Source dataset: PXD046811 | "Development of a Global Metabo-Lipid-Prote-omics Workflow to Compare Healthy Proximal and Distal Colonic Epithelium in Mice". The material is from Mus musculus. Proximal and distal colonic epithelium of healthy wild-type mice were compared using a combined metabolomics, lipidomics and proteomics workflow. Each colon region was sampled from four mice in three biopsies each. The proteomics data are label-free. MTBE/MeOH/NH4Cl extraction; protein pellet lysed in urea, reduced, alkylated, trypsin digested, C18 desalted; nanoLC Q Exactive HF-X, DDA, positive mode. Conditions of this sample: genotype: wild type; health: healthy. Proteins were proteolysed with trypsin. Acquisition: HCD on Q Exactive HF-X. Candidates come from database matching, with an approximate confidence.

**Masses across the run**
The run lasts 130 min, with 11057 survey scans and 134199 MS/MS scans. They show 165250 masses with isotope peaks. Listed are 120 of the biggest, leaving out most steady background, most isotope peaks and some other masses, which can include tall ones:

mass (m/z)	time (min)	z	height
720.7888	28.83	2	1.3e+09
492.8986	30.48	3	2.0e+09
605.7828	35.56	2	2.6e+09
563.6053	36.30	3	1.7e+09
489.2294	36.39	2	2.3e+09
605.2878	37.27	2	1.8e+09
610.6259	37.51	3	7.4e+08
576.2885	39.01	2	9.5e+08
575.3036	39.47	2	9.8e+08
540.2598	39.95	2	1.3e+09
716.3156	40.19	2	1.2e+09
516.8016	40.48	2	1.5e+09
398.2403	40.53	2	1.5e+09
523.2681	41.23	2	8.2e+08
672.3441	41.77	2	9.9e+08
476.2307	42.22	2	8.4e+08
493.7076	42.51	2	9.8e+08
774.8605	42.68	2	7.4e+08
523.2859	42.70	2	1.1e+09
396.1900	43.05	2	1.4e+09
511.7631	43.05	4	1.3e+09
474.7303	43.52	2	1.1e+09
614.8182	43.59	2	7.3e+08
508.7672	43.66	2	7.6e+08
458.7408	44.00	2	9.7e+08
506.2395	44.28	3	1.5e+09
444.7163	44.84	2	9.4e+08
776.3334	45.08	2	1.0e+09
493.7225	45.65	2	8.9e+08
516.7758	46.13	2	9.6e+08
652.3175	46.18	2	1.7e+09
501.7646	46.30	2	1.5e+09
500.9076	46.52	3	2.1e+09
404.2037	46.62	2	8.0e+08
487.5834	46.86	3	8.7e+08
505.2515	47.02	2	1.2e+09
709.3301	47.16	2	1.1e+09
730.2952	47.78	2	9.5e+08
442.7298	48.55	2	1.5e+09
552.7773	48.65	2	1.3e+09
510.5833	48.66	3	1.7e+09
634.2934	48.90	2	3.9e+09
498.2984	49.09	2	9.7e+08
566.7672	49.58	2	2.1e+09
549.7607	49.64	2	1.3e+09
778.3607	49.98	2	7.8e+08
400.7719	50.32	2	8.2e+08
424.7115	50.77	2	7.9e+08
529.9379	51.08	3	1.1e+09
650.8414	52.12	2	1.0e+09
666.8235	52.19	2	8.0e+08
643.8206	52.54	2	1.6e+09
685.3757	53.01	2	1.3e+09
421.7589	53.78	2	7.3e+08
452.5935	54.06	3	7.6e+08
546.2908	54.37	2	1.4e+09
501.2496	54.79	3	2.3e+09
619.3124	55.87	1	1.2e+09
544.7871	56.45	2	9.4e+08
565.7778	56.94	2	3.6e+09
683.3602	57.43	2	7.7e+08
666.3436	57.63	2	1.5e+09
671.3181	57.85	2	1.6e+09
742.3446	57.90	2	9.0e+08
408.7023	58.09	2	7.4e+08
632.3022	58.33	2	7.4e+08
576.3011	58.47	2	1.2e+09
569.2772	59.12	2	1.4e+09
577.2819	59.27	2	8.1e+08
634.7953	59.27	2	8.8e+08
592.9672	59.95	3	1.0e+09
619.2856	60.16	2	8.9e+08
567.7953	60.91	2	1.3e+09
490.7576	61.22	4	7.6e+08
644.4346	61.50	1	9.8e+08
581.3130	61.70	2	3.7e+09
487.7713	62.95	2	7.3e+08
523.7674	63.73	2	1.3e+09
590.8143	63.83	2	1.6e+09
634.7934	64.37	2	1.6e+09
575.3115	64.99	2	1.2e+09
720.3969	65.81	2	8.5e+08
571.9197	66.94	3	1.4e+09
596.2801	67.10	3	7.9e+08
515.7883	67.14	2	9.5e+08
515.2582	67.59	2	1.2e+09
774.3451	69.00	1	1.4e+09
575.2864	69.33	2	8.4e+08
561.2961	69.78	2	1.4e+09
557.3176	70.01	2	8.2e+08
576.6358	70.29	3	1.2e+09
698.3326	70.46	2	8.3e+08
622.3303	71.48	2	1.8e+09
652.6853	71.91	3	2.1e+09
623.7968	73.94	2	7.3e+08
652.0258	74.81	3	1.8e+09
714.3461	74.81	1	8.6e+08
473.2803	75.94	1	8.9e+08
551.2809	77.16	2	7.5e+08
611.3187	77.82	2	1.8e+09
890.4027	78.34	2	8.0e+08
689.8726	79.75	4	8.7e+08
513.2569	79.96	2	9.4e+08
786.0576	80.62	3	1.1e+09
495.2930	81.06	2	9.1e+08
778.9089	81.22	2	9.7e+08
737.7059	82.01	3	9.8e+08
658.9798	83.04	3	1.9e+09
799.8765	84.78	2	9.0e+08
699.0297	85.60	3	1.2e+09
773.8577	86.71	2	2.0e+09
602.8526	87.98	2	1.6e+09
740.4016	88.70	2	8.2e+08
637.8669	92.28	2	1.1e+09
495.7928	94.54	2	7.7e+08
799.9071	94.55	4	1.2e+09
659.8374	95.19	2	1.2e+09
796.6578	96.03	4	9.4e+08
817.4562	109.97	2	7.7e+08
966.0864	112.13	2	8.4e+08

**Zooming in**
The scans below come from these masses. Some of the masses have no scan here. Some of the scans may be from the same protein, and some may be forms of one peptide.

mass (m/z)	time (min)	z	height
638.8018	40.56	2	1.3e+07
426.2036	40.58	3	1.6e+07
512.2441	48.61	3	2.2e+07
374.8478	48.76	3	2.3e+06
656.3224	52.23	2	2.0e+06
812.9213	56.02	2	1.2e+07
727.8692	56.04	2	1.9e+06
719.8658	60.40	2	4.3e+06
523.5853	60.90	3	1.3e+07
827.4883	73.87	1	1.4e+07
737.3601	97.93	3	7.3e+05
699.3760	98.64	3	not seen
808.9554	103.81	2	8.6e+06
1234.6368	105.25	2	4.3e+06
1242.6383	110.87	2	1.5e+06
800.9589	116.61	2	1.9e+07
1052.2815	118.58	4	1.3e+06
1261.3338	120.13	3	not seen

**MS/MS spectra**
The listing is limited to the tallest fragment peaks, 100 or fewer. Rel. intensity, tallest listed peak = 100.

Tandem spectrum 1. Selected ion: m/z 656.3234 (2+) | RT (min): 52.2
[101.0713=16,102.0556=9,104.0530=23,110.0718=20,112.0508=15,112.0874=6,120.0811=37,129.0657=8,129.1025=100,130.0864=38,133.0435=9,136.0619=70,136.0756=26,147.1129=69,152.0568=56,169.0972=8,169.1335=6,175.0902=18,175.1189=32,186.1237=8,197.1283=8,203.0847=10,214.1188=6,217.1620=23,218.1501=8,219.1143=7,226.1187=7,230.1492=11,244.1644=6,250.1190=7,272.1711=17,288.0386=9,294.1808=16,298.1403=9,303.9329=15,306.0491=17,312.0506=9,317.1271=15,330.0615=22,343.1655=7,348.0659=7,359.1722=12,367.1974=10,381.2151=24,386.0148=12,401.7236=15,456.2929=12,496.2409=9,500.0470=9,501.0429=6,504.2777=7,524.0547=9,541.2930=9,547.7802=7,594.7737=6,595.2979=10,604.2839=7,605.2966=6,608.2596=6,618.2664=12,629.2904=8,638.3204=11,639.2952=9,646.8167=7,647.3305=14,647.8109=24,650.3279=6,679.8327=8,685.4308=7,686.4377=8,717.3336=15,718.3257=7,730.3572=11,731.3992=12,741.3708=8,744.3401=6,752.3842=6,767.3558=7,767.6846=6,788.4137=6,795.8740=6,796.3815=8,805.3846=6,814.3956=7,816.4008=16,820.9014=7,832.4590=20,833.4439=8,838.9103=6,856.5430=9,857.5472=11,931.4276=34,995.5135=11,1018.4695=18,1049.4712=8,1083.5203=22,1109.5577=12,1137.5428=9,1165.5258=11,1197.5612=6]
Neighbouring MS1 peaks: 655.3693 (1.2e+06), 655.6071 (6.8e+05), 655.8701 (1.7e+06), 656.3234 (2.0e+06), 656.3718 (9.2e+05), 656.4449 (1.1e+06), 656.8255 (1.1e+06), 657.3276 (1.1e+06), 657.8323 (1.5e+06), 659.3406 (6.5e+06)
Peak labels: 101.07 (immonium Q); 104.05 (immonium M); 112.09 (immonium R-NH3); 120.08 (immonium F); 129.10 (y1-H2O+); 130.09 (y1-NH3+); 147.11 (y1+); 294.18 (y2+); 359.17 (b3+); 381.22 (y3+); 496.24 (y4+); 618.27 (b5+); 647.81 (prec-NH3++); 717.33 (b6+); 816.40 (b7+); 931.43 (b8+); 1018.47 (b9+); 1165.53 (b10+)
Top candidate: RDSQMVVDSFK - 0.99

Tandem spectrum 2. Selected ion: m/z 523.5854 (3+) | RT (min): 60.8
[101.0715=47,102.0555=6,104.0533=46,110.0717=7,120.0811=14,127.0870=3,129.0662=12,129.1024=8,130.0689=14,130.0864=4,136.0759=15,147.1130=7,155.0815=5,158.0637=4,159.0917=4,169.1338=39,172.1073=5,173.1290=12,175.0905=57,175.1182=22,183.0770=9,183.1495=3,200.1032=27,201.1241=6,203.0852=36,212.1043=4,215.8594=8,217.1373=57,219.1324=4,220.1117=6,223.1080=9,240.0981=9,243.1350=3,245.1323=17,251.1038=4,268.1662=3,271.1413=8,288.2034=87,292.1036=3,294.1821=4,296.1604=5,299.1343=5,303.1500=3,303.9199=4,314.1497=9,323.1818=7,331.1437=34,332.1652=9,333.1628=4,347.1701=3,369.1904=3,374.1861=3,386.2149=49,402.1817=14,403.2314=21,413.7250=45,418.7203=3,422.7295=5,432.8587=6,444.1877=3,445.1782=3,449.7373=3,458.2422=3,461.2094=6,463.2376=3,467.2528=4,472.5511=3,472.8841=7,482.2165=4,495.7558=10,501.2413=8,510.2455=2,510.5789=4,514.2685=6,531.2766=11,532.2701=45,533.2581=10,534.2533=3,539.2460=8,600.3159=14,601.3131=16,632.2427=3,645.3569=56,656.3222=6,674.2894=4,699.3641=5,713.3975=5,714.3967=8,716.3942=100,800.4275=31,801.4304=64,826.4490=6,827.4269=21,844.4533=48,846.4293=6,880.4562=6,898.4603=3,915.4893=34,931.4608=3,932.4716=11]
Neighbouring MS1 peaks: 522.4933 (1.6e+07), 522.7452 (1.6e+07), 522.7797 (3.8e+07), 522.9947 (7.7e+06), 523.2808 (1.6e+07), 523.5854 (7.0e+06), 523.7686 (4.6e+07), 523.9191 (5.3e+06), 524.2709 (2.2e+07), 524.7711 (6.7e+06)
Peak labels: 101.07 (immonium Q); 102.06 (a1+); 110.07 (immonium H); 120.08 (immonium F); 129.10 (y1-H2O+); 130.09 (y1-NH3+); 136.08 (immonium Y); 147.11 (y1+); 240.10 (b2-H2O+); 294.18 (y2+); 418.72 (y6++); 458.24 (y7-H2O++); 467.25 (y7++); 495.76 (y8++); 531.28 (y9++); 656.32 (y11++); 699.36 (y5+)
Top candidate: EQSYAGPHELYFK - 0.90
Looks chimeric with: MAQALEDLR, charge 2, m/z 523.77; its peaks: 175.12 (y1+); 203.09 (b2+); 288.20 (y2+); 331.14 (b3+); 402.18 (b4+); 403.23 (y3+); 532.27 (y4+); 645.36 (y5+); 716.39 (y6+); 844.45 (y7+); 915.49 (y8+)

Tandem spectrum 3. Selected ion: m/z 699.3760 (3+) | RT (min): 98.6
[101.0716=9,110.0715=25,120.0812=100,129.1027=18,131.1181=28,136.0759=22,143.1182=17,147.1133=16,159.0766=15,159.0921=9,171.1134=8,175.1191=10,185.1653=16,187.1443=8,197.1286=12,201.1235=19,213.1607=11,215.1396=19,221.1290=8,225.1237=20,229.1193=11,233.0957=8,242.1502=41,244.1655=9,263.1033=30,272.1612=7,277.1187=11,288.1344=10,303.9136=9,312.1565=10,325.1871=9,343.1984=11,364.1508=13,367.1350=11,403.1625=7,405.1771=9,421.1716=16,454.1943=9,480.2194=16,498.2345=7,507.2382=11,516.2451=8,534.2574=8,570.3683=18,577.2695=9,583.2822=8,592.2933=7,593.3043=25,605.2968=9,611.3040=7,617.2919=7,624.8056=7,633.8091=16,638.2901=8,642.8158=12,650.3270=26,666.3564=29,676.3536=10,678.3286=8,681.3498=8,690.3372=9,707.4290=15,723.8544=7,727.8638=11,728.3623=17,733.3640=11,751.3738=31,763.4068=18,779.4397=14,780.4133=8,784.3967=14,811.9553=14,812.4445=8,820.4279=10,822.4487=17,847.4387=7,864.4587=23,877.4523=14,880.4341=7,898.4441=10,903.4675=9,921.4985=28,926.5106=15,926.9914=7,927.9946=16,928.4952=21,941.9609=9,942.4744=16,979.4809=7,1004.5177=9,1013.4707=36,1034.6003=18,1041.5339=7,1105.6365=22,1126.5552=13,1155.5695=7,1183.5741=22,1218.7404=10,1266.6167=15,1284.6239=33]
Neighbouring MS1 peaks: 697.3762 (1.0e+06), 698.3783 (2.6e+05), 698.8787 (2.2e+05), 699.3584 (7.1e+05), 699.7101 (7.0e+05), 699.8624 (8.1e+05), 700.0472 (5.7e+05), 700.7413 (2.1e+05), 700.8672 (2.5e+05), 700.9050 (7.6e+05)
Peak labels: 101.07 (immonium Q); 110.07 (immonium H); 120.08 (immonium F); 129.10 (y1-H2O+); 147.11 (y1+); 225.12 (b2-NH3+); 242.15 (b2+); 325.19 (b3-H2O+); 343.20 (b3+); 405.18 (FEQ internal); 570.37 (y5+); 707.43 (y6+); 811.96 (y14++); 822.45 (y7+); 927.99 (y16++); 928.50 (y16++ M+1); 1034.60 (y9+); 1105.64 (y10+); 1218.74 (y11+)
Top candidate: IQTMFEQLALVDHPNIVK - 0.90
Looks chimeric with: ELNDFISYLQR, charge 2, m/z 699.36; its peaks: 175.12 (y1+); 666.36 (y5+); 779.44 (y6+); 926.51 (y7+); 1041.53 (y8+)

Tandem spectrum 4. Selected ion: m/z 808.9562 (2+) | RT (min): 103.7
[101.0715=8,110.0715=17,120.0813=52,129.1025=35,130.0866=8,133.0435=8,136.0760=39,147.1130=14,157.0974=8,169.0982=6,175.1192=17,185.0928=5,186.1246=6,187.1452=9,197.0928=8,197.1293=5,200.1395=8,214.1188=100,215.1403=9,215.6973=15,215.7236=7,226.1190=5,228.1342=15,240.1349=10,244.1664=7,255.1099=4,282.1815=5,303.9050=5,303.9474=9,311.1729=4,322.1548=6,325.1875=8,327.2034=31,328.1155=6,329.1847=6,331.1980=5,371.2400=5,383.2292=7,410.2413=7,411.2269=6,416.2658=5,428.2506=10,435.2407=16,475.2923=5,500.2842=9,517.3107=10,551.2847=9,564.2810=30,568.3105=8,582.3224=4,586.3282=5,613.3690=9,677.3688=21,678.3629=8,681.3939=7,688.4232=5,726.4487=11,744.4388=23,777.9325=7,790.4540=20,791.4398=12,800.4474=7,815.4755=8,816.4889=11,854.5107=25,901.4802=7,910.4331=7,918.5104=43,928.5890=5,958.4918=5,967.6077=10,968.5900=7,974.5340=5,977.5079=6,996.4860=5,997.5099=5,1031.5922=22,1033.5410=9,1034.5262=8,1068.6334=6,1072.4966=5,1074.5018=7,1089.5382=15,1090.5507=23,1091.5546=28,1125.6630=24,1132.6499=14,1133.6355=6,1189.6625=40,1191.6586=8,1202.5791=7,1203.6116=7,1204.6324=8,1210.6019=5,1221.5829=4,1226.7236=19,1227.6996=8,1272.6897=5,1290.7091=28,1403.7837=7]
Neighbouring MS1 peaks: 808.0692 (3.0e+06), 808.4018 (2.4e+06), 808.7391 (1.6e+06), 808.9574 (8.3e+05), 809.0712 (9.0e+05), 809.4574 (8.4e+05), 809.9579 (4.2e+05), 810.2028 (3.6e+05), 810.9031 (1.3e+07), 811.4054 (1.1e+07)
Peak labels: 101.07 (immonium Q); 175.12 (y1+); 186.12 (a2+); 197.09 (b2-NH3+); 214.12 (b2+); 311.17 (NLT-H2O internal); 322.15 (y2+); 327.20 (b3+); 329.18 (NLT internal); 371.24 (y3-CH4SO+); 410.24 (b4-H2O+); 411.23 (b4-NH3+); 428.25 (b4+); 435.24 (y3+); 500.28 (y4-CH4SO+); 564.28 (y4+); 568.31 (b6-H2O+); 613.37 (y5-CH4SO+); 677.37 (y5+); 681.39 (b7-H2O+); 726.45 (y6-CH4SO+); 790.45 (y6+); 800.45 (prec-NH3++); 854.51 (y7-CH4SO+); 901.48 (y7-NH3+); 918.51 (y7+); 1031.59 (y8+); 1125.66 (y10-CH4SO+); 1132.65 (y9+); 1189.66 (y10+); 1272.69 (y11-H2O+); 1290.71 (y11+); 1403.78 (y12+)
Top candidate: VNLTGTIQLLEIM(ox)R - 0.99
Looks chimeric with: EKPDDPLNYFIGGC(cam)AGGLTLGAR, charge 3, m/z 807.73; its peaks: 517.31 (y5+); 744.44 (y8+); 815.48 (y9+); 1072.50 (b9+)

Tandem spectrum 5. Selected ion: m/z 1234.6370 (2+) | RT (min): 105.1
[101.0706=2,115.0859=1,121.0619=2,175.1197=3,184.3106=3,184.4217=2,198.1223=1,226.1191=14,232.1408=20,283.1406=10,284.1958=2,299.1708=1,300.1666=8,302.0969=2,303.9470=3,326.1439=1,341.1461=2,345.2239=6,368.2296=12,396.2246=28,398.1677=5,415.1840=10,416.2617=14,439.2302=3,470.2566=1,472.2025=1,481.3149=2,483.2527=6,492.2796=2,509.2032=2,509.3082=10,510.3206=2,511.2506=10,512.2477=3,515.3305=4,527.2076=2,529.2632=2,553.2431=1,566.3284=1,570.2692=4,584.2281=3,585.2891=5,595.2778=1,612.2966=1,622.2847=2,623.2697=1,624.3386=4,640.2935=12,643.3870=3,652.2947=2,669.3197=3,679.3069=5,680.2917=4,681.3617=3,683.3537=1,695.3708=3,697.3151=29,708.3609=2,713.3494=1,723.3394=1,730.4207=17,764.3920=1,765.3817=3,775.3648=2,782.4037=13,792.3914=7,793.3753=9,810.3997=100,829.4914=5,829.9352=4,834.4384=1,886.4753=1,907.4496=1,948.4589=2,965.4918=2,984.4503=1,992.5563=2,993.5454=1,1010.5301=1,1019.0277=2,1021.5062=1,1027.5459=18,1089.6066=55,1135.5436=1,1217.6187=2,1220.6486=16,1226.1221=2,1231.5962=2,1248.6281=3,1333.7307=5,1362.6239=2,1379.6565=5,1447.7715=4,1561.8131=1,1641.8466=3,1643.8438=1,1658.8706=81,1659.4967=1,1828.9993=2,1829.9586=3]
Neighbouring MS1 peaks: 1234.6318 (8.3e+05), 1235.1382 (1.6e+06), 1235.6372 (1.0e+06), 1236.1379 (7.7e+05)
Peak labels: 101.07 (immonium Q); 175.12 (y1+); 198.12 (PQ-CO internal); 226.12 (PQ internal); 232.14 (y2+); 283.14 (PQG internal); 284.20 (VAI internal); 299.17 (QGI internal); 302.10 (GED internal); 326.14 (PNN internal); 341.15 (DPQ internal); 345.22 (y3+); 396.22 (PQGI internal); 398.17 (DPQG internal); 415.18 (b4+); 416.26 (y4+); 439.23 (IPNN internal); 515.33 (y5+); 570.27 (PNNLM internal); 612.30 (a6+); 622.28 (b6-H2O+); 623.27 (b6-NH3+); 640.29 (b6+); 643.39 (y6+); 669.32 (a7+); 679.31 (b7-H2O+); 680.29 (b7-NH3+); 697.32 (b7+); 730.42 (y7+); 782.40 (a8+); 792.39 (b8-H2O+); 793.38 (b8-NH3+); 810.40 (b8+); 829.49 (y8+); 829.94 (y15++); 886.48 (y16++); 907.45 (b9+); 992.56 (y9+); 1019.03 (y19-NH3++); 1021.51 (b10+); 1027.55 (y19++); 1089.61 (y10+); 1135.54 (b11+); 1220.65 (y11+); 1226.12 (prec-NH3++); 1231.60 (b12-NH3+); 1248.63 (b12+); 1333.73 (y12+); 1362.62 (b13-NH3+); 1379.66 (b13+); 1447.77 (y13+); 1561.81 (y14+); 1641.85 (y15-NH3+); 1658.87 (y15+); 1829.00 (y17+)
Top candidate: IGEDPQGIPNNLMPYVSQVAIGR - 0.99

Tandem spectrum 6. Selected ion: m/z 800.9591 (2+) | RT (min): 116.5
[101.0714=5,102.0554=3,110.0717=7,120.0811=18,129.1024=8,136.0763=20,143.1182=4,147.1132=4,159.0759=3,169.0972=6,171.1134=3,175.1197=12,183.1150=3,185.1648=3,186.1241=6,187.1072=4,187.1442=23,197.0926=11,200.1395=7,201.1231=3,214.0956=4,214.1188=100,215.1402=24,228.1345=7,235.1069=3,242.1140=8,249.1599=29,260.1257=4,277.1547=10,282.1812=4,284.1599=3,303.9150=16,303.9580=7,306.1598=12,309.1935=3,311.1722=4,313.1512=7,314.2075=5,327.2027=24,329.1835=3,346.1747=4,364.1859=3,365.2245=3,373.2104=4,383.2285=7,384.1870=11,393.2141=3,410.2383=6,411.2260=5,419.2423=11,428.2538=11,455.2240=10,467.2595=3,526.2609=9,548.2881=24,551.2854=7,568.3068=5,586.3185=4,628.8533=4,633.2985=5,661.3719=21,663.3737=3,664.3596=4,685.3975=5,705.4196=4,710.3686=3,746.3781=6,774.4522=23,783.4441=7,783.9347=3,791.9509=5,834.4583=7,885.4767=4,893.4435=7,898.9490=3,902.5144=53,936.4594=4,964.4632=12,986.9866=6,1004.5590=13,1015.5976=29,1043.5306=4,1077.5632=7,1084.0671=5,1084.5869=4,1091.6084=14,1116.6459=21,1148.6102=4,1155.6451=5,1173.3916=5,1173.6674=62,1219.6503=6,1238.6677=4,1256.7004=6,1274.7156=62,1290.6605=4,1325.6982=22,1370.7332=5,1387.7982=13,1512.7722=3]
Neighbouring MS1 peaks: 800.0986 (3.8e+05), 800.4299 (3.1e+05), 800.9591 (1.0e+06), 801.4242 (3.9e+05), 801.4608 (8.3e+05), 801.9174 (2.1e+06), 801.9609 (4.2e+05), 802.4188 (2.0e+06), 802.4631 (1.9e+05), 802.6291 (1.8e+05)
Relative to scan 4, this peptide measures about 15.99 Da lighter. Shared peaks include that scan's b2+, b3+, b4+ and y1+. Shifted by that mass: that scan's y2+ to 306.16, y3+ to 419.24, y4+ to 548.29, y5+ to 661.37, y6+ to 774.45.
Peak labels: 101.07 (immonium Q); 102.06 (immonium E); 159.08 (TG internal); 175.12 (y1+); 186.12 (a2+); 187.14 (LT-CO internal); 197.09 (b2-NH3+); 200.14 (NL-CO internal); 214.12 (b2+); 215.14 (LT internal); 228.13 (NL internal); 242.11 (TGT-H2O internal); 260.13 (TGT internal); 306.16 (y2+); 309.19 (b3-H2O+); 311.17 (NLT-H2O internal); 327.20 (b3+); 329.18 (NLT internal); 373.21 (LTGT internal); 410.24 (b4-H2O+); 411.23 (b4-NH3+); 419.24 (y3+); 428.25 (b4+); 467.26 (b5-H2O+); 548.29 (y4+); 568.31 (b6-H2O+); 586.32 (b6+); 628.85 (y11-H2O++); 661.37 (y5+); 685.40 (y12-H2O++); 774.45 (y6+); 791.95 (prec-H2O++); 902.51 (y7+); 1015.60 (y8+); 1116.65 (y9+); 1173.67 (y10+); 1256.70 (y11-H2O+); 1274.72 (y11+); 1387.80 (y12+)
Top candidate: VNLTGTIQLLEIMR - 0.99

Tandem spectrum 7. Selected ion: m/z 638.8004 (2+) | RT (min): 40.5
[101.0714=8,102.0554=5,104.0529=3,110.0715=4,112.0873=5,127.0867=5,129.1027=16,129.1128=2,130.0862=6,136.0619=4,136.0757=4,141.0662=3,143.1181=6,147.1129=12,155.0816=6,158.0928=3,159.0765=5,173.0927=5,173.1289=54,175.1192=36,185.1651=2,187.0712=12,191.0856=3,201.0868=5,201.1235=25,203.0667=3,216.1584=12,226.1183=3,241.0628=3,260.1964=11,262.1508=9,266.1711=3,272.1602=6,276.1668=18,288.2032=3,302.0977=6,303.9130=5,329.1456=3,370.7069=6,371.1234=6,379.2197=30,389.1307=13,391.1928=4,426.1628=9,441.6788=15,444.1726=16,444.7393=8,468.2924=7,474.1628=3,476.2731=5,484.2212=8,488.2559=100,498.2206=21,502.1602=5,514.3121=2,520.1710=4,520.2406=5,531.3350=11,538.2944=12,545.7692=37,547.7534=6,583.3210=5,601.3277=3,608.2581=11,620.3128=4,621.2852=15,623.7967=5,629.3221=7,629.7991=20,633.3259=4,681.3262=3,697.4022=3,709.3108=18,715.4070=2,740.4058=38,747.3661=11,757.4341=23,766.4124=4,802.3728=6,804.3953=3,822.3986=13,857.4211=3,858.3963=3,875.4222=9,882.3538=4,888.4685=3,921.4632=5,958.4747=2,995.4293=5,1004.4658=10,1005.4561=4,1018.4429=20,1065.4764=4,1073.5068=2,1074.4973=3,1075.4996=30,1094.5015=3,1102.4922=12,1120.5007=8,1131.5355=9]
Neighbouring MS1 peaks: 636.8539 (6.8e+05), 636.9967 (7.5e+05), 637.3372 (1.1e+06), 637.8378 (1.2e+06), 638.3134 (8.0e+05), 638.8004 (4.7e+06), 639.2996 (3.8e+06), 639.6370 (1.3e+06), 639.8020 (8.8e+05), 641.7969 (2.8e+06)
Peak labels: 102.06 (immonium E); 104.05 (immonium M); 112.09 (immonium R-NH3); 129.11 (immonium R); 158.09 (y1-NH3+); 159.08 (a2+); 175.12 (y1+); 187.07 (b2+); 302.10 (b3+); 370.71 (y6-NH3++); 371.12 (b4-H2O+); 379.22 (y6++); 389.13 (b4+); 444.74 (y7++); 488.26 (y8++); 502.16 (b5-H2O+); 514.31 (y4-NH3+); 520.17 (b5+); 531.34 (y4+); 545.77 (y9++); 583.32 (PESLR internal); 629.80 (prec-H2O++); 740.41 (y6-NH3+); 757.43 (y6+); 888.47 (y7+); 958.47 (y8-NH3+); 1073.51 (y9-NH3+); 1102.49 (b10+)
Top candidate: GEDSMPESLRR - 0.99
Looks chimeric with: YNHSHDQLVLTGSSDSR, charge 3, m/z 639.30; its peaks: 262.15 (y2+); 709.31 (y7+); 822.40 (y8+); 882.35 (b7+); 921.46 (y9+); 995.43 (b8+); 1094.50 (b9+)

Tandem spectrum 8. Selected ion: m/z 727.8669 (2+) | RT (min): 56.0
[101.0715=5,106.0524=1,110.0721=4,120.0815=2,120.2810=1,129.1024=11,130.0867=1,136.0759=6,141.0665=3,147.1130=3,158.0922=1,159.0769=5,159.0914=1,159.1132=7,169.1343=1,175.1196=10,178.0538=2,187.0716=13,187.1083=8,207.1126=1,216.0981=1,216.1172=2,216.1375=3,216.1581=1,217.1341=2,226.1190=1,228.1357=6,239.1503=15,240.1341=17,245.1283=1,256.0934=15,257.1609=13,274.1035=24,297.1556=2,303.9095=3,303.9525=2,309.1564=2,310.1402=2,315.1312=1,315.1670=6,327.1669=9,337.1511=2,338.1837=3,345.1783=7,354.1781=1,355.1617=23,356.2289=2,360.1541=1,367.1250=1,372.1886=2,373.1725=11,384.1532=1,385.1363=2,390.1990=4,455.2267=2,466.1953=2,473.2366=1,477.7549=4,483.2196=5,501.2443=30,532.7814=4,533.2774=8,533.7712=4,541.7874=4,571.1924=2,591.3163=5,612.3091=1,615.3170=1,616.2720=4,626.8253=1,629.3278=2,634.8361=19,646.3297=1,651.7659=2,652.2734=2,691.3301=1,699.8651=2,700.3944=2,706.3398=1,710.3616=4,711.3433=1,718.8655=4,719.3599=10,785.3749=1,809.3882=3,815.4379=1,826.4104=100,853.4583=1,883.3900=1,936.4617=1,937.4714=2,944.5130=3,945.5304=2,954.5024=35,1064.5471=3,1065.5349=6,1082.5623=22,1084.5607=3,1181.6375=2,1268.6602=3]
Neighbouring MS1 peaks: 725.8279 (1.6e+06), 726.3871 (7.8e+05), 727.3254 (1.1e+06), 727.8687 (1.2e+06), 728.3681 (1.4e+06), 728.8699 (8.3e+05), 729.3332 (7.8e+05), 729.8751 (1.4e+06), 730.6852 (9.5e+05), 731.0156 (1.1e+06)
Peak labels: 101.07 (immonium Q); 136.08 (immonium Y); 158.09 (y1-NH3+); 159.08 (a2+); 159.11 (SV-CO internal); 175.12 (y1+); 187.07 (b2+); 187.11 (SV internal); 228.14 (VQ internal); 256.09 (b3-H2O+); 257.16 (QK internal); 274.10 (b3+); 315.17 (b6++); 338.18 (y2+); 345.18 (a4+); 355.16 (b4-H2O+); 356.23 (VQK internal); 373.17 (b4+); 477.75 (b9++); 483.22 (b5-H2O+); 501.24 (y3+); 532.78 (y8-H2O++); 533.28 (y8-NH3++); 541.79 (y8++); 591.32 (y9++); 612.31 (b6-NH3+); 616.27 (y4+); 629.33 (b6+); 634.84 (y10++); 711.34 (y5-H2O+); 718.87 (prec-H2O++); 719.36 (prec-NH3++); 809.39 (y6-NH3+); 826.41 (y6+); 937.47 (b9-NH3+); 954.50 (b9+); 1064.55 (y8-H2O+); 1065.53 (y8-NH3+); 1082.56 (y8+); 1181.64 (y9+); 1268.66 (y10+)
Top candidate: GESVQKPLDYYR - 0.99

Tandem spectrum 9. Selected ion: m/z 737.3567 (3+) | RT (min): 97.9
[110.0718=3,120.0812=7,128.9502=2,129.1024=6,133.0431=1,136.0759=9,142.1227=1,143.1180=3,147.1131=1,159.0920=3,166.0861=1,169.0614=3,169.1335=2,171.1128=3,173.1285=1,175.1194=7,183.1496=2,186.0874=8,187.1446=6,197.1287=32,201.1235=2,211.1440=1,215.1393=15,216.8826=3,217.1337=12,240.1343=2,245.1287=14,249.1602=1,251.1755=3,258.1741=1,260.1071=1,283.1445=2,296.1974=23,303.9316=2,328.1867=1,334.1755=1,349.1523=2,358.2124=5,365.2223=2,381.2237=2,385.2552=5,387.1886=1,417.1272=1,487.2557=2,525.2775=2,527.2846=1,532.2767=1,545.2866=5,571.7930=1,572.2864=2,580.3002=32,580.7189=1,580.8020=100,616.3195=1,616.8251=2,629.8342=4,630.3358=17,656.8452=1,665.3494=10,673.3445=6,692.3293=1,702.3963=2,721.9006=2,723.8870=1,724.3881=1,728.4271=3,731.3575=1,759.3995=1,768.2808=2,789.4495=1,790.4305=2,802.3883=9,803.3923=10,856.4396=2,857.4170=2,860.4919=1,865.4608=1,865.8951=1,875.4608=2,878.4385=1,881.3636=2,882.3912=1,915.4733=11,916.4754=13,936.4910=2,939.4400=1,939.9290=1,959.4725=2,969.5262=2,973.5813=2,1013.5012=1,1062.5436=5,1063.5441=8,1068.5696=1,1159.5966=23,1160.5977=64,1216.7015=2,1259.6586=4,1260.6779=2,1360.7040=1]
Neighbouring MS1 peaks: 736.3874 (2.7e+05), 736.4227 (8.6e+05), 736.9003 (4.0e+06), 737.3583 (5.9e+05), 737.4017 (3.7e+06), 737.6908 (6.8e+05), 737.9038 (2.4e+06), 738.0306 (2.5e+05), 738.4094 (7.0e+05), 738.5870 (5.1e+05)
Peak labels: 110.07 (immonium H); 120.08 (immonium F); 133.04 (immonium C(cam)); 175.12 (y1+); 258.17 (y4++); 365.22 (y6++); 417.13 (b3+); 616.83 (y11++); 656.85 (y12-NH3++); 665.35 (y12++); 721.90 (y13++); 731.36 (prec-H2O+++); 768.28 (b6+); 790.43 (y14++); 881.36 (b7+)
Top candidate: C(pyrocam)LC(cam)VDHLPPGFSDVDALRR - 0.40

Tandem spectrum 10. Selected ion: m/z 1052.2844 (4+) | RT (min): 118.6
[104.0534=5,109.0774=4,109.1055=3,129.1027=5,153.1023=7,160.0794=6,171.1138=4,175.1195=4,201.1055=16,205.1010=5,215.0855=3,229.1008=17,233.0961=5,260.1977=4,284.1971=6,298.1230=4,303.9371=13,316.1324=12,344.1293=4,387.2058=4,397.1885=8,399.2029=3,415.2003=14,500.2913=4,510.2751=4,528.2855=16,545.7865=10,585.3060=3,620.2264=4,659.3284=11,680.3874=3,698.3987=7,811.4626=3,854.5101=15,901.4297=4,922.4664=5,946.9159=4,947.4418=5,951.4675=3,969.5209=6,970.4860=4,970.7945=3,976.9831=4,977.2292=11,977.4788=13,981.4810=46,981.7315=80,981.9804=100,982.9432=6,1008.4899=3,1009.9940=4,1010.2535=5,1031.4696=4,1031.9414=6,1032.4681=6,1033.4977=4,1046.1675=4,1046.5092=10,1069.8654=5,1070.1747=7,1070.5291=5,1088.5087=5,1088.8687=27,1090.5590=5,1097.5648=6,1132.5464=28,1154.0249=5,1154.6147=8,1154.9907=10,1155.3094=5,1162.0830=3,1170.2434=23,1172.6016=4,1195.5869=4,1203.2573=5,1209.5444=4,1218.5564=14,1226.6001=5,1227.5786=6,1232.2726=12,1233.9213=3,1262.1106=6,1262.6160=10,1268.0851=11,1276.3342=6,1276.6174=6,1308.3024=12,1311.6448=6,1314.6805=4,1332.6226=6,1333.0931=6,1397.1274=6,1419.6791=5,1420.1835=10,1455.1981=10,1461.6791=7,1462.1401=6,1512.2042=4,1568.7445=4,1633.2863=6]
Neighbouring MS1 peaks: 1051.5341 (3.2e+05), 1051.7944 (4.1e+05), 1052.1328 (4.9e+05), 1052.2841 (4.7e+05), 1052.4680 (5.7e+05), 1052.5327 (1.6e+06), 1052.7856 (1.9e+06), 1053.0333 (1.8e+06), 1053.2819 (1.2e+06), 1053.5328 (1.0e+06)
Peak labels: 104.05 (immonium M); 129.10 (y1-H2O+); 153.10 (b2-H2O+); 171.11 (b2+); 260.20 (y2+); 284.20 (b3+); 298.12 (PMS-H2O internal); 316.13 (PMS internal); 399.20 (GIPM internal); 415.20 (PMSV internal); 510.28 (y14+++); 528.29 (PMSVL internal); 659.33 (PMSVLM internal); 680.39 (b7-H2O+); 698.40 (b7+); 811.46 (b8+); 854.51 (y8+); 951.47 (y17-NH3++); 969.52 (y9+); 970.49 (y26+++); 981.48 (y36++++); 981.73 (y36++++ M+1); 981.98 (y36++++ M+2); 1033.50 (y18++); 1046.17 (y28+++); 1046.51 (y28+++ M+1); 1069.87 (y29+++); 1088.87 (y30+++); 1097.56 (y19++); 1132.55 (y31+++); 1162.08 (y20++); 1170.24 (y32+++); 1203.26 (y33+++); 1226.60 (y21++); 1232.27 (y34+++); 1262.11 (y22++); 1262.62 (y22++ M+1); 1308.30 (y36+++); 1311.64 (y23++); 1314.68 (y12+); 1419.68 (y25++); 1420.18 (y25++ M+1); 1455.20 (y26++); 1568.74 (y28++)
Top candidate: LGIPMSVLMGANIASEVAEEKFC(cam)ETTIGC(cam)KDPAQGQLLK - 0.99

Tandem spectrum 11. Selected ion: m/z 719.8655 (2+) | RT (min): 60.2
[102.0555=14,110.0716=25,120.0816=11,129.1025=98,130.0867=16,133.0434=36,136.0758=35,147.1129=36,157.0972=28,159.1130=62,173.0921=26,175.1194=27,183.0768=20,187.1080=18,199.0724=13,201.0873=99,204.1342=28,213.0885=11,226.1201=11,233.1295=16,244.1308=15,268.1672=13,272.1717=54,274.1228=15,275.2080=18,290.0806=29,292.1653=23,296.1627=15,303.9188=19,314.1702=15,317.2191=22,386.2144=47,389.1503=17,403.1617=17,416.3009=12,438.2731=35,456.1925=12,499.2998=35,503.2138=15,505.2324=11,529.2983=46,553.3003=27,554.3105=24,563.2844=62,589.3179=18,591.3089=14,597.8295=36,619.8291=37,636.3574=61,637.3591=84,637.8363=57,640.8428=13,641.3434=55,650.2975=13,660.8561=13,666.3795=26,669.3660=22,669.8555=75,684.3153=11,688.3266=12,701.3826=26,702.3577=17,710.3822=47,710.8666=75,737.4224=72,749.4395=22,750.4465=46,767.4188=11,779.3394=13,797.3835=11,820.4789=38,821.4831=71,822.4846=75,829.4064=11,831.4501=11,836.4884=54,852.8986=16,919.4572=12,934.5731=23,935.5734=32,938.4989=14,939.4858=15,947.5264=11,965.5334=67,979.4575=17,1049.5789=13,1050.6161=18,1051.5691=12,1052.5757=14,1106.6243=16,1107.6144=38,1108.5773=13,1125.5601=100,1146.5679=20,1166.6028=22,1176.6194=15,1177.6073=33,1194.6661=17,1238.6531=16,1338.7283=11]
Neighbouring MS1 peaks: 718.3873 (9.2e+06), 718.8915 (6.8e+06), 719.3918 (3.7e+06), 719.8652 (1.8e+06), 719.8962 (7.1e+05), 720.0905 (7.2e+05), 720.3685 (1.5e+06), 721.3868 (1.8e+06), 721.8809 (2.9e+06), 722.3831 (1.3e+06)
Peak labels: 102.06 (a1+); 129.10 (y1-H2O+); 130.09 (y1-NH3+); 133.04 (immonium C(cam)); 136.08 (immonium Y); 147.11 (y1+); 173.09 (a2+); 183.08 (b2-H2O+); 201.09 (b2+); 275.21 (y2+); 296.16 (b3-H2O+); 314.17 (b3+); 389.15 (C(cam)EV internal); 438.27 (y3+); 456.19 (b4-H2O+); 553.30 (y4+); 563.28 (y9++); 619.83 (y10++); 666.38 (y5+); 710.87 (prec-H2O++); 737.42 (y6+); 836.49 (y7+); 947.53 (y8-H2O+); 965.53 (y8+); 1125.56 (y9+); 1238.65 (y10+)
Top candidate: EAIC(cam)EVALDYKK - 0.99
Looks chimeric with: VGSSGDIALHLNPR, charge 2, m/z 718.39; its peaks: 157.10 (b2+); 175.12 (y1+); 244.13 (b3+); 272.17 (y2+); 386.21 (y3+); 499.30 (y4+); 503.21 (b6+); 636.36 (y5+); 749.44 (y6+); 820.48 (y7+)

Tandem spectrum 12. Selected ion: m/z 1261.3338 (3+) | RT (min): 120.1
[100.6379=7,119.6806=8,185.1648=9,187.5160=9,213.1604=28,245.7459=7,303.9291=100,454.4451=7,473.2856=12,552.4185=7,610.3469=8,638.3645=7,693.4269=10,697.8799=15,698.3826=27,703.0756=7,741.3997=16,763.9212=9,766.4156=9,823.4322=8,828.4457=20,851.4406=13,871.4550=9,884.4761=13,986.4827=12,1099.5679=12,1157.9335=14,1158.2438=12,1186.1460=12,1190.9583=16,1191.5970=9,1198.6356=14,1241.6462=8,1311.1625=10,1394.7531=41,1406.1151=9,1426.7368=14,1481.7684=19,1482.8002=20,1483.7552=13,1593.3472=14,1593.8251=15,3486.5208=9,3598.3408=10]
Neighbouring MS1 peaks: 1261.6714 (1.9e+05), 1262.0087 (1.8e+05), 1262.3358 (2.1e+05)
Peak labels: 185.16 (a2+); 213.16 (b2+); 473.29 (y4+); 610.35 (y5+); 697.88 (y12++); 741.40 (y13++); 851.44 (y15++); 871.46 (y7+); 884.48 (b18++); 986.48 (y8+); 1099.57 (y9+); 1198.64 (y10+); 1394.75 (y12+); 1481.77 (y13+); 1482.80 (y27++)
Top candidate: VLVTGGAGYIGSHTVLELLEAGYSPVVIDNFHNAIR - 0.90

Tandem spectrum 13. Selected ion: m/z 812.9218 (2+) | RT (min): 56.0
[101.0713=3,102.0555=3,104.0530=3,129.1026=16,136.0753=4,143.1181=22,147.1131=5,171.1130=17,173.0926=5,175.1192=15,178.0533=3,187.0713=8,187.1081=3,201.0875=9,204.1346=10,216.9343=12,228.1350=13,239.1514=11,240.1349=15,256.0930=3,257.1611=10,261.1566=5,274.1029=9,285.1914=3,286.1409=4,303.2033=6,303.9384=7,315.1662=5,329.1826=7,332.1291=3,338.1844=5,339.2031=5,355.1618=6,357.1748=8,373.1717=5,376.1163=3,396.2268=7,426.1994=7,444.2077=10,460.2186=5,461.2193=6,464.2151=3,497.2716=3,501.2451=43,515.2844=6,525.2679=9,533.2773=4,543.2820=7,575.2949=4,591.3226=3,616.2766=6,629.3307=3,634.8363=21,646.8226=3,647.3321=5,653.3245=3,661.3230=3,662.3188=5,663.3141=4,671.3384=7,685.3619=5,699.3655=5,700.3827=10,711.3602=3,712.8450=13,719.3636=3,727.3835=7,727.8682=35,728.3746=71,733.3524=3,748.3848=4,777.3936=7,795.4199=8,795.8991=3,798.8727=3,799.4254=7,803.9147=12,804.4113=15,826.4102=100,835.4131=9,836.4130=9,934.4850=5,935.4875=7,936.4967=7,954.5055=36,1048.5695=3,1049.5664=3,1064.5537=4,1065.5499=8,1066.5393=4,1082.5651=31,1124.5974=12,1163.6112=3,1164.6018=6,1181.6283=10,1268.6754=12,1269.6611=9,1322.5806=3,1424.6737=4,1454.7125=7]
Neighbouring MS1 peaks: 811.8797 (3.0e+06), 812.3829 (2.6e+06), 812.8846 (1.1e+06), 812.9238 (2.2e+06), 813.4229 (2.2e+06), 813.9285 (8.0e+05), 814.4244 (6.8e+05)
Against scan 8, this peptide measures about 170.11 Da heavier. The two peak together, so the shorter may have broken off the longer in the ion source. The peaks in common include that scan's y3+, y4+, y6+, y8+, y9+, y9++, y10+ and y10++. Moved by the same mass: that scan's b2+ to 357.17 (b4+ here), b3+ to 444.21 (b5+ here), b4+ to 543.28 (b6+ here), b6+ to 799.43 (b8+ here), b9+ to 1124.60 (b11+ here).
Peak labels: 101.07 (immonium Q); 102.06 (immonium E); 136.08 (immonium Y); 143.12 (a2+); 171.11 (b2+); 175.12 (y1+); 187.07 (GE internal); 187.11 (SV internal); 228.14 (b3+); 256.09 (GES-H2O internal); 257.16 (QK internal); 274.10 (GES internal); 286.14 (VGE internal); 315.17 (SVQ internal); 329.18 (a4+); 338.18 (y2+); 357.17 (b4+); 373.17 (VGES internal); 426.20 (b5-H2O+); 444.21 (b5+); 501.25 (y3+); 515.28 (a6+); 525.27 (b6-H2O+); 533.28 (y8-NH3++); 543.28 (b6+); 591.32 (y9++); 616.28 (y4+); 634.84 (y10++); 653.32 (b7-H2O+); 671.34 (b7+); 699.37 (y11++); 711.36 (y5-H2O+); 719.36 (y12-NH3++); 727.87 (y12++); 777.39 (y13++); 799.43 (b8+); 803.91 (prec-H2O++); 804.41 (prec-NH3++); 826.41 (y6+); 936.50 (y7-H2O+); 954.51 (y7+); 1064.55 (y8-H2O+); 1065.55 (y8-NH3+); 1082.57 (y8+); 1124.60 (b11+); 1163.61 (y9-H2O+); 1164.60 (y9-NH3+); 1181.63 (y9+); 1268.68 (y10+); 1269.66 (b12-H2O+); 1454.71 (y12+)
Top candidate: AVGESVQKPLDYYR - 0.99

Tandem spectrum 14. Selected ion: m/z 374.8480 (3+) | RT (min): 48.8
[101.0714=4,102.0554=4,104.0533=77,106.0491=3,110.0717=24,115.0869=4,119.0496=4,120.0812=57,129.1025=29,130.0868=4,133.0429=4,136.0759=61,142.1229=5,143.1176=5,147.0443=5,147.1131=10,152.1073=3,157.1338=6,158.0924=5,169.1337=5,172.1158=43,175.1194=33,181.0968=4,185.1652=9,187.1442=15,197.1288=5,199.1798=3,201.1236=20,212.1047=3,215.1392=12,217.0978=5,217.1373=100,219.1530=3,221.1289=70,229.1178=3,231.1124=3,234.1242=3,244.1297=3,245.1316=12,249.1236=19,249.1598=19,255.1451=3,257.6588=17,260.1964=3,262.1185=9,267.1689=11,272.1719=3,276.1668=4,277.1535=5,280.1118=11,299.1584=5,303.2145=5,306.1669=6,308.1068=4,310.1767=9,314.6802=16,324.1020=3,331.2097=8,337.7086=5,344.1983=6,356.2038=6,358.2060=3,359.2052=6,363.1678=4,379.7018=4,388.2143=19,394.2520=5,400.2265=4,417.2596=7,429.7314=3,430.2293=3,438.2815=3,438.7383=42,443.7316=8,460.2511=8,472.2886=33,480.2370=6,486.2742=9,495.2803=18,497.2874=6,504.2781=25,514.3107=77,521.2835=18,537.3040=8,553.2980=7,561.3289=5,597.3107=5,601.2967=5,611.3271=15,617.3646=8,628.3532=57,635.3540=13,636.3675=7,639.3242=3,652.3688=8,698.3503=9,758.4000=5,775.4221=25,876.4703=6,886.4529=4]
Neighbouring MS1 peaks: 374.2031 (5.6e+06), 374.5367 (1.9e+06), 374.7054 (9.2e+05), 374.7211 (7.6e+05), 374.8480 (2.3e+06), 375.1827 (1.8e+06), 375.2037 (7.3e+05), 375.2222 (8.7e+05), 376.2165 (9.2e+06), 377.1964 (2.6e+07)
Peak labels: 120.08 (immonium F); 129.10 (y1-H2O+); 130.09 (y1-NH3+); 133.04 (immonium C(cam)); 136.08 (immonium Y); 147.11 (y1+); 277.15 (y4++); 310.18 (y2+); 324.10 (b2+); 400.23 (y6++); 480.24 (y7++); 553.30 (y4+); 652.37 (y5+)
Top candidate: YC(cam)FVDKYK - 0.90
Looks chimeric with: GLRPHLLIHEGVR, charge 4, m/z 374.98; its peaks: 175.12 (y1+); 331.21 (y3+); 460.25 (y4+); 561.33 (b5+); 597.31 (y5+)

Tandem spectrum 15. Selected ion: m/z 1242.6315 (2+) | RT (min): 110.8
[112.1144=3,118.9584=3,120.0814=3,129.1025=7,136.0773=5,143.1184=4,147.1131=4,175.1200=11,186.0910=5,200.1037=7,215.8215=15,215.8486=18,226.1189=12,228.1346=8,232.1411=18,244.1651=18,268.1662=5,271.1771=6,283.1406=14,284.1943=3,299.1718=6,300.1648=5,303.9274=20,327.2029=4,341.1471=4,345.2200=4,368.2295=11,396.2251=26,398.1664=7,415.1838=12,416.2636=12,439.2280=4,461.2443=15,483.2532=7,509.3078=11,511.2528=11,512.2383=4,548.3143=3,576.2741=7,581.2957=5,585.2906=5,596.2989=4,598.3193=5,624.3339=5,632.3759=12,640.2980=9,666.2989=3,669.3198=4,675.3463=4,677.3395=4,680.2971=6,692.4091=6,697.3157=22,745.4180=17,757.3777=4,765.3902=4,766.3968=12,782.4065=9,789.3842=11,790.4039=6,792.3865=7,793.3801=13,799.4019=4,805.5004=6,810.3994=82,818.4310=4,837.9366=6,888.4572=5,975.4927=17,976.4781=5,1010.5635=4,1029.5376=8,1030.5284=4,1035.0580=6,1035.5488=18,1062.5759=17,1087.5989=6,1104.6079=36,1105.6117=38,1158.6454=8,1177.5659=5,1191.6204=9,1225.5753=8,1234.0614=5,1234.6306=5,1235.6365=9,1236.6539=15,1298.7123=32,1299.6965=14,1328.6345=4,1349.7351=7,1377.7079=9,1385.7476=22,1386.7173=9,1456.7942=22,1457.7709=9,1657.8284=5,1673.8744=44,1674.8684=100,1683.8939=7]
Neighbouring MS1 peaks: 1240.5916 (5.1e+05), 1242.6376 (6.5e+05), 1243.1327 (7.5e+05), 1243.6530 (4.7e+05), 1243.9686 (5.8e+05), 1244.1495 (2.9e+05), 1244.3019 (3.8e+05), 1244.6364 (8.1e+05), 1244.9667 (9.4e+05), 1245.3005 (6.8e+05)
Relative to scan 5, this peptide measures about 15.99 Da heavier. Recurring here: scan 5's b4+, b6+, b7+, b8+, y1+, y2+, y3+ and y4+. Moved by the same mass, divided by the ion's charge: that scan's y11+ to 1236.65, y12+ to 1349.74, y15+ to 1674.87, y15++ to 837.94, y19++ to 1035.55.
Peak labels: 136.08 (immonium Y); 143.12 (a2+); 175.12 (y1+); 232.14 (y2+); 268.17 (GIP internal); 283.14 (PQG internal); 299.17 (QGI internal); 341.15 (DPQ internal); 345.22 (y3+); 396.23 (PQGI internal); 398.17 (DPQG internal); 415.18 (b4+); 416.26 (y4+); 512.24 (b5+); 640.30 (b6+); 669.32 (a7+); 680.30 (b7-NH3+); 697.32 (b7+); 782.41 (a8+); 792.39 (b8-H2O+); 793.38 (b8-NH3+); 810.40 (b8+); 837.94 (y15++); 1035.55 (y19++); 1177.57 (y22-NH3++); 1236.65 (y11+); 1349.74 (y12+); 1657.83 (y15-NH3+); 1674.87 (y15+)
Top candidate: IGEDPQGIPNNLM(ox)PYVSQVAIGR - 0.75; alternatively IGEDPQGIPNNLMP(ox)YVSQVAIGR - 0.25
Too few site-determining ions to place the modification firmly.
Looks chimeric with: LNVTSTWNLASPLLSVNVDGTQR, charge 2, m/z 1243.15; its peaks: 228.13 (b2+); 327.20 (b3+); 576.27 (y5+); 675.35 (y6+); 789.38 (y7+); 888.46 (y8+); 975.49 (y9+); 1029.54 (b9+); 1298.71 (y12+); 1385.75 (y13+)

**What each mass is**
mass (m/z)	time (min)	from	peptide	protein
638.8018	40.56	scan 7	GEDSMPESLRR	Gale
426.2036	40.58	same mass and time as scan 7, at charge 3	GEDSMPESLRR	Gale
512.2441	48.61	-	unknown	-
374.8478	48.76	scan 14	YC(cam)FVDKYK	Raver1
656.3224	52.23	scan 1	RDSQMVVDSFK	Fnbp1l
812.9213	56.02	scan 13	AVGESVQKPLDYYR	Gale
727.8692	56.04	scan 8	GESVQKPLDYYR	Gale
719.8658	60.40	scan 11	EAIC(cam)EVALDYKK	Sptbn1
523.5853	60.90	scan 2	EQSYAGPHELYFK	Gne
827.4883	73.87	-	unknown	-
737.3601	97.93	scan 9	C(pyrocam)LC(cam)VDHLPPGFSDVDALRR (only a guess)	Raver1, if the peptide is right
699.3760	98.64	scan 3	IQTMFEQLALVDHPNIVK	Nrbp2
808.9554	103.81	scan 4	VNLTGTIQLLEIM(ox)R	Gale
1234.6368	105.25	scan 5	IGEDPQGIPNNLMPYVSQVAIGR	Gale
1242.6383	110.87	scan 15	IGEDPQGIPNNLM(ox)PYVSQVAIGR (site uncertain)	Gale
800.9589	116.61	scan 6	VNLTGTIQLLEIMR	Gale
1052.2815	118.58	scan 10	LGIPMSVLMGANIASEVAEEKFC(cam)ETTIGC(cam)KDPAQGQLLK	Gpd1
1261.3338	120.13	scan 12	VLVTGGAGYIGSHTVLELLEAGYSPVVIDNFHNAIR	Gale

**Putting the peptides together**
- Scans 4, 5, 6, 7, 8, 12, 13 and 15: 6 peptides of UDP-glucose 4-epimerase (Gale, Q8R059). These scans cover residues 4-50, 92-119 and 196-218 of its 347 residues.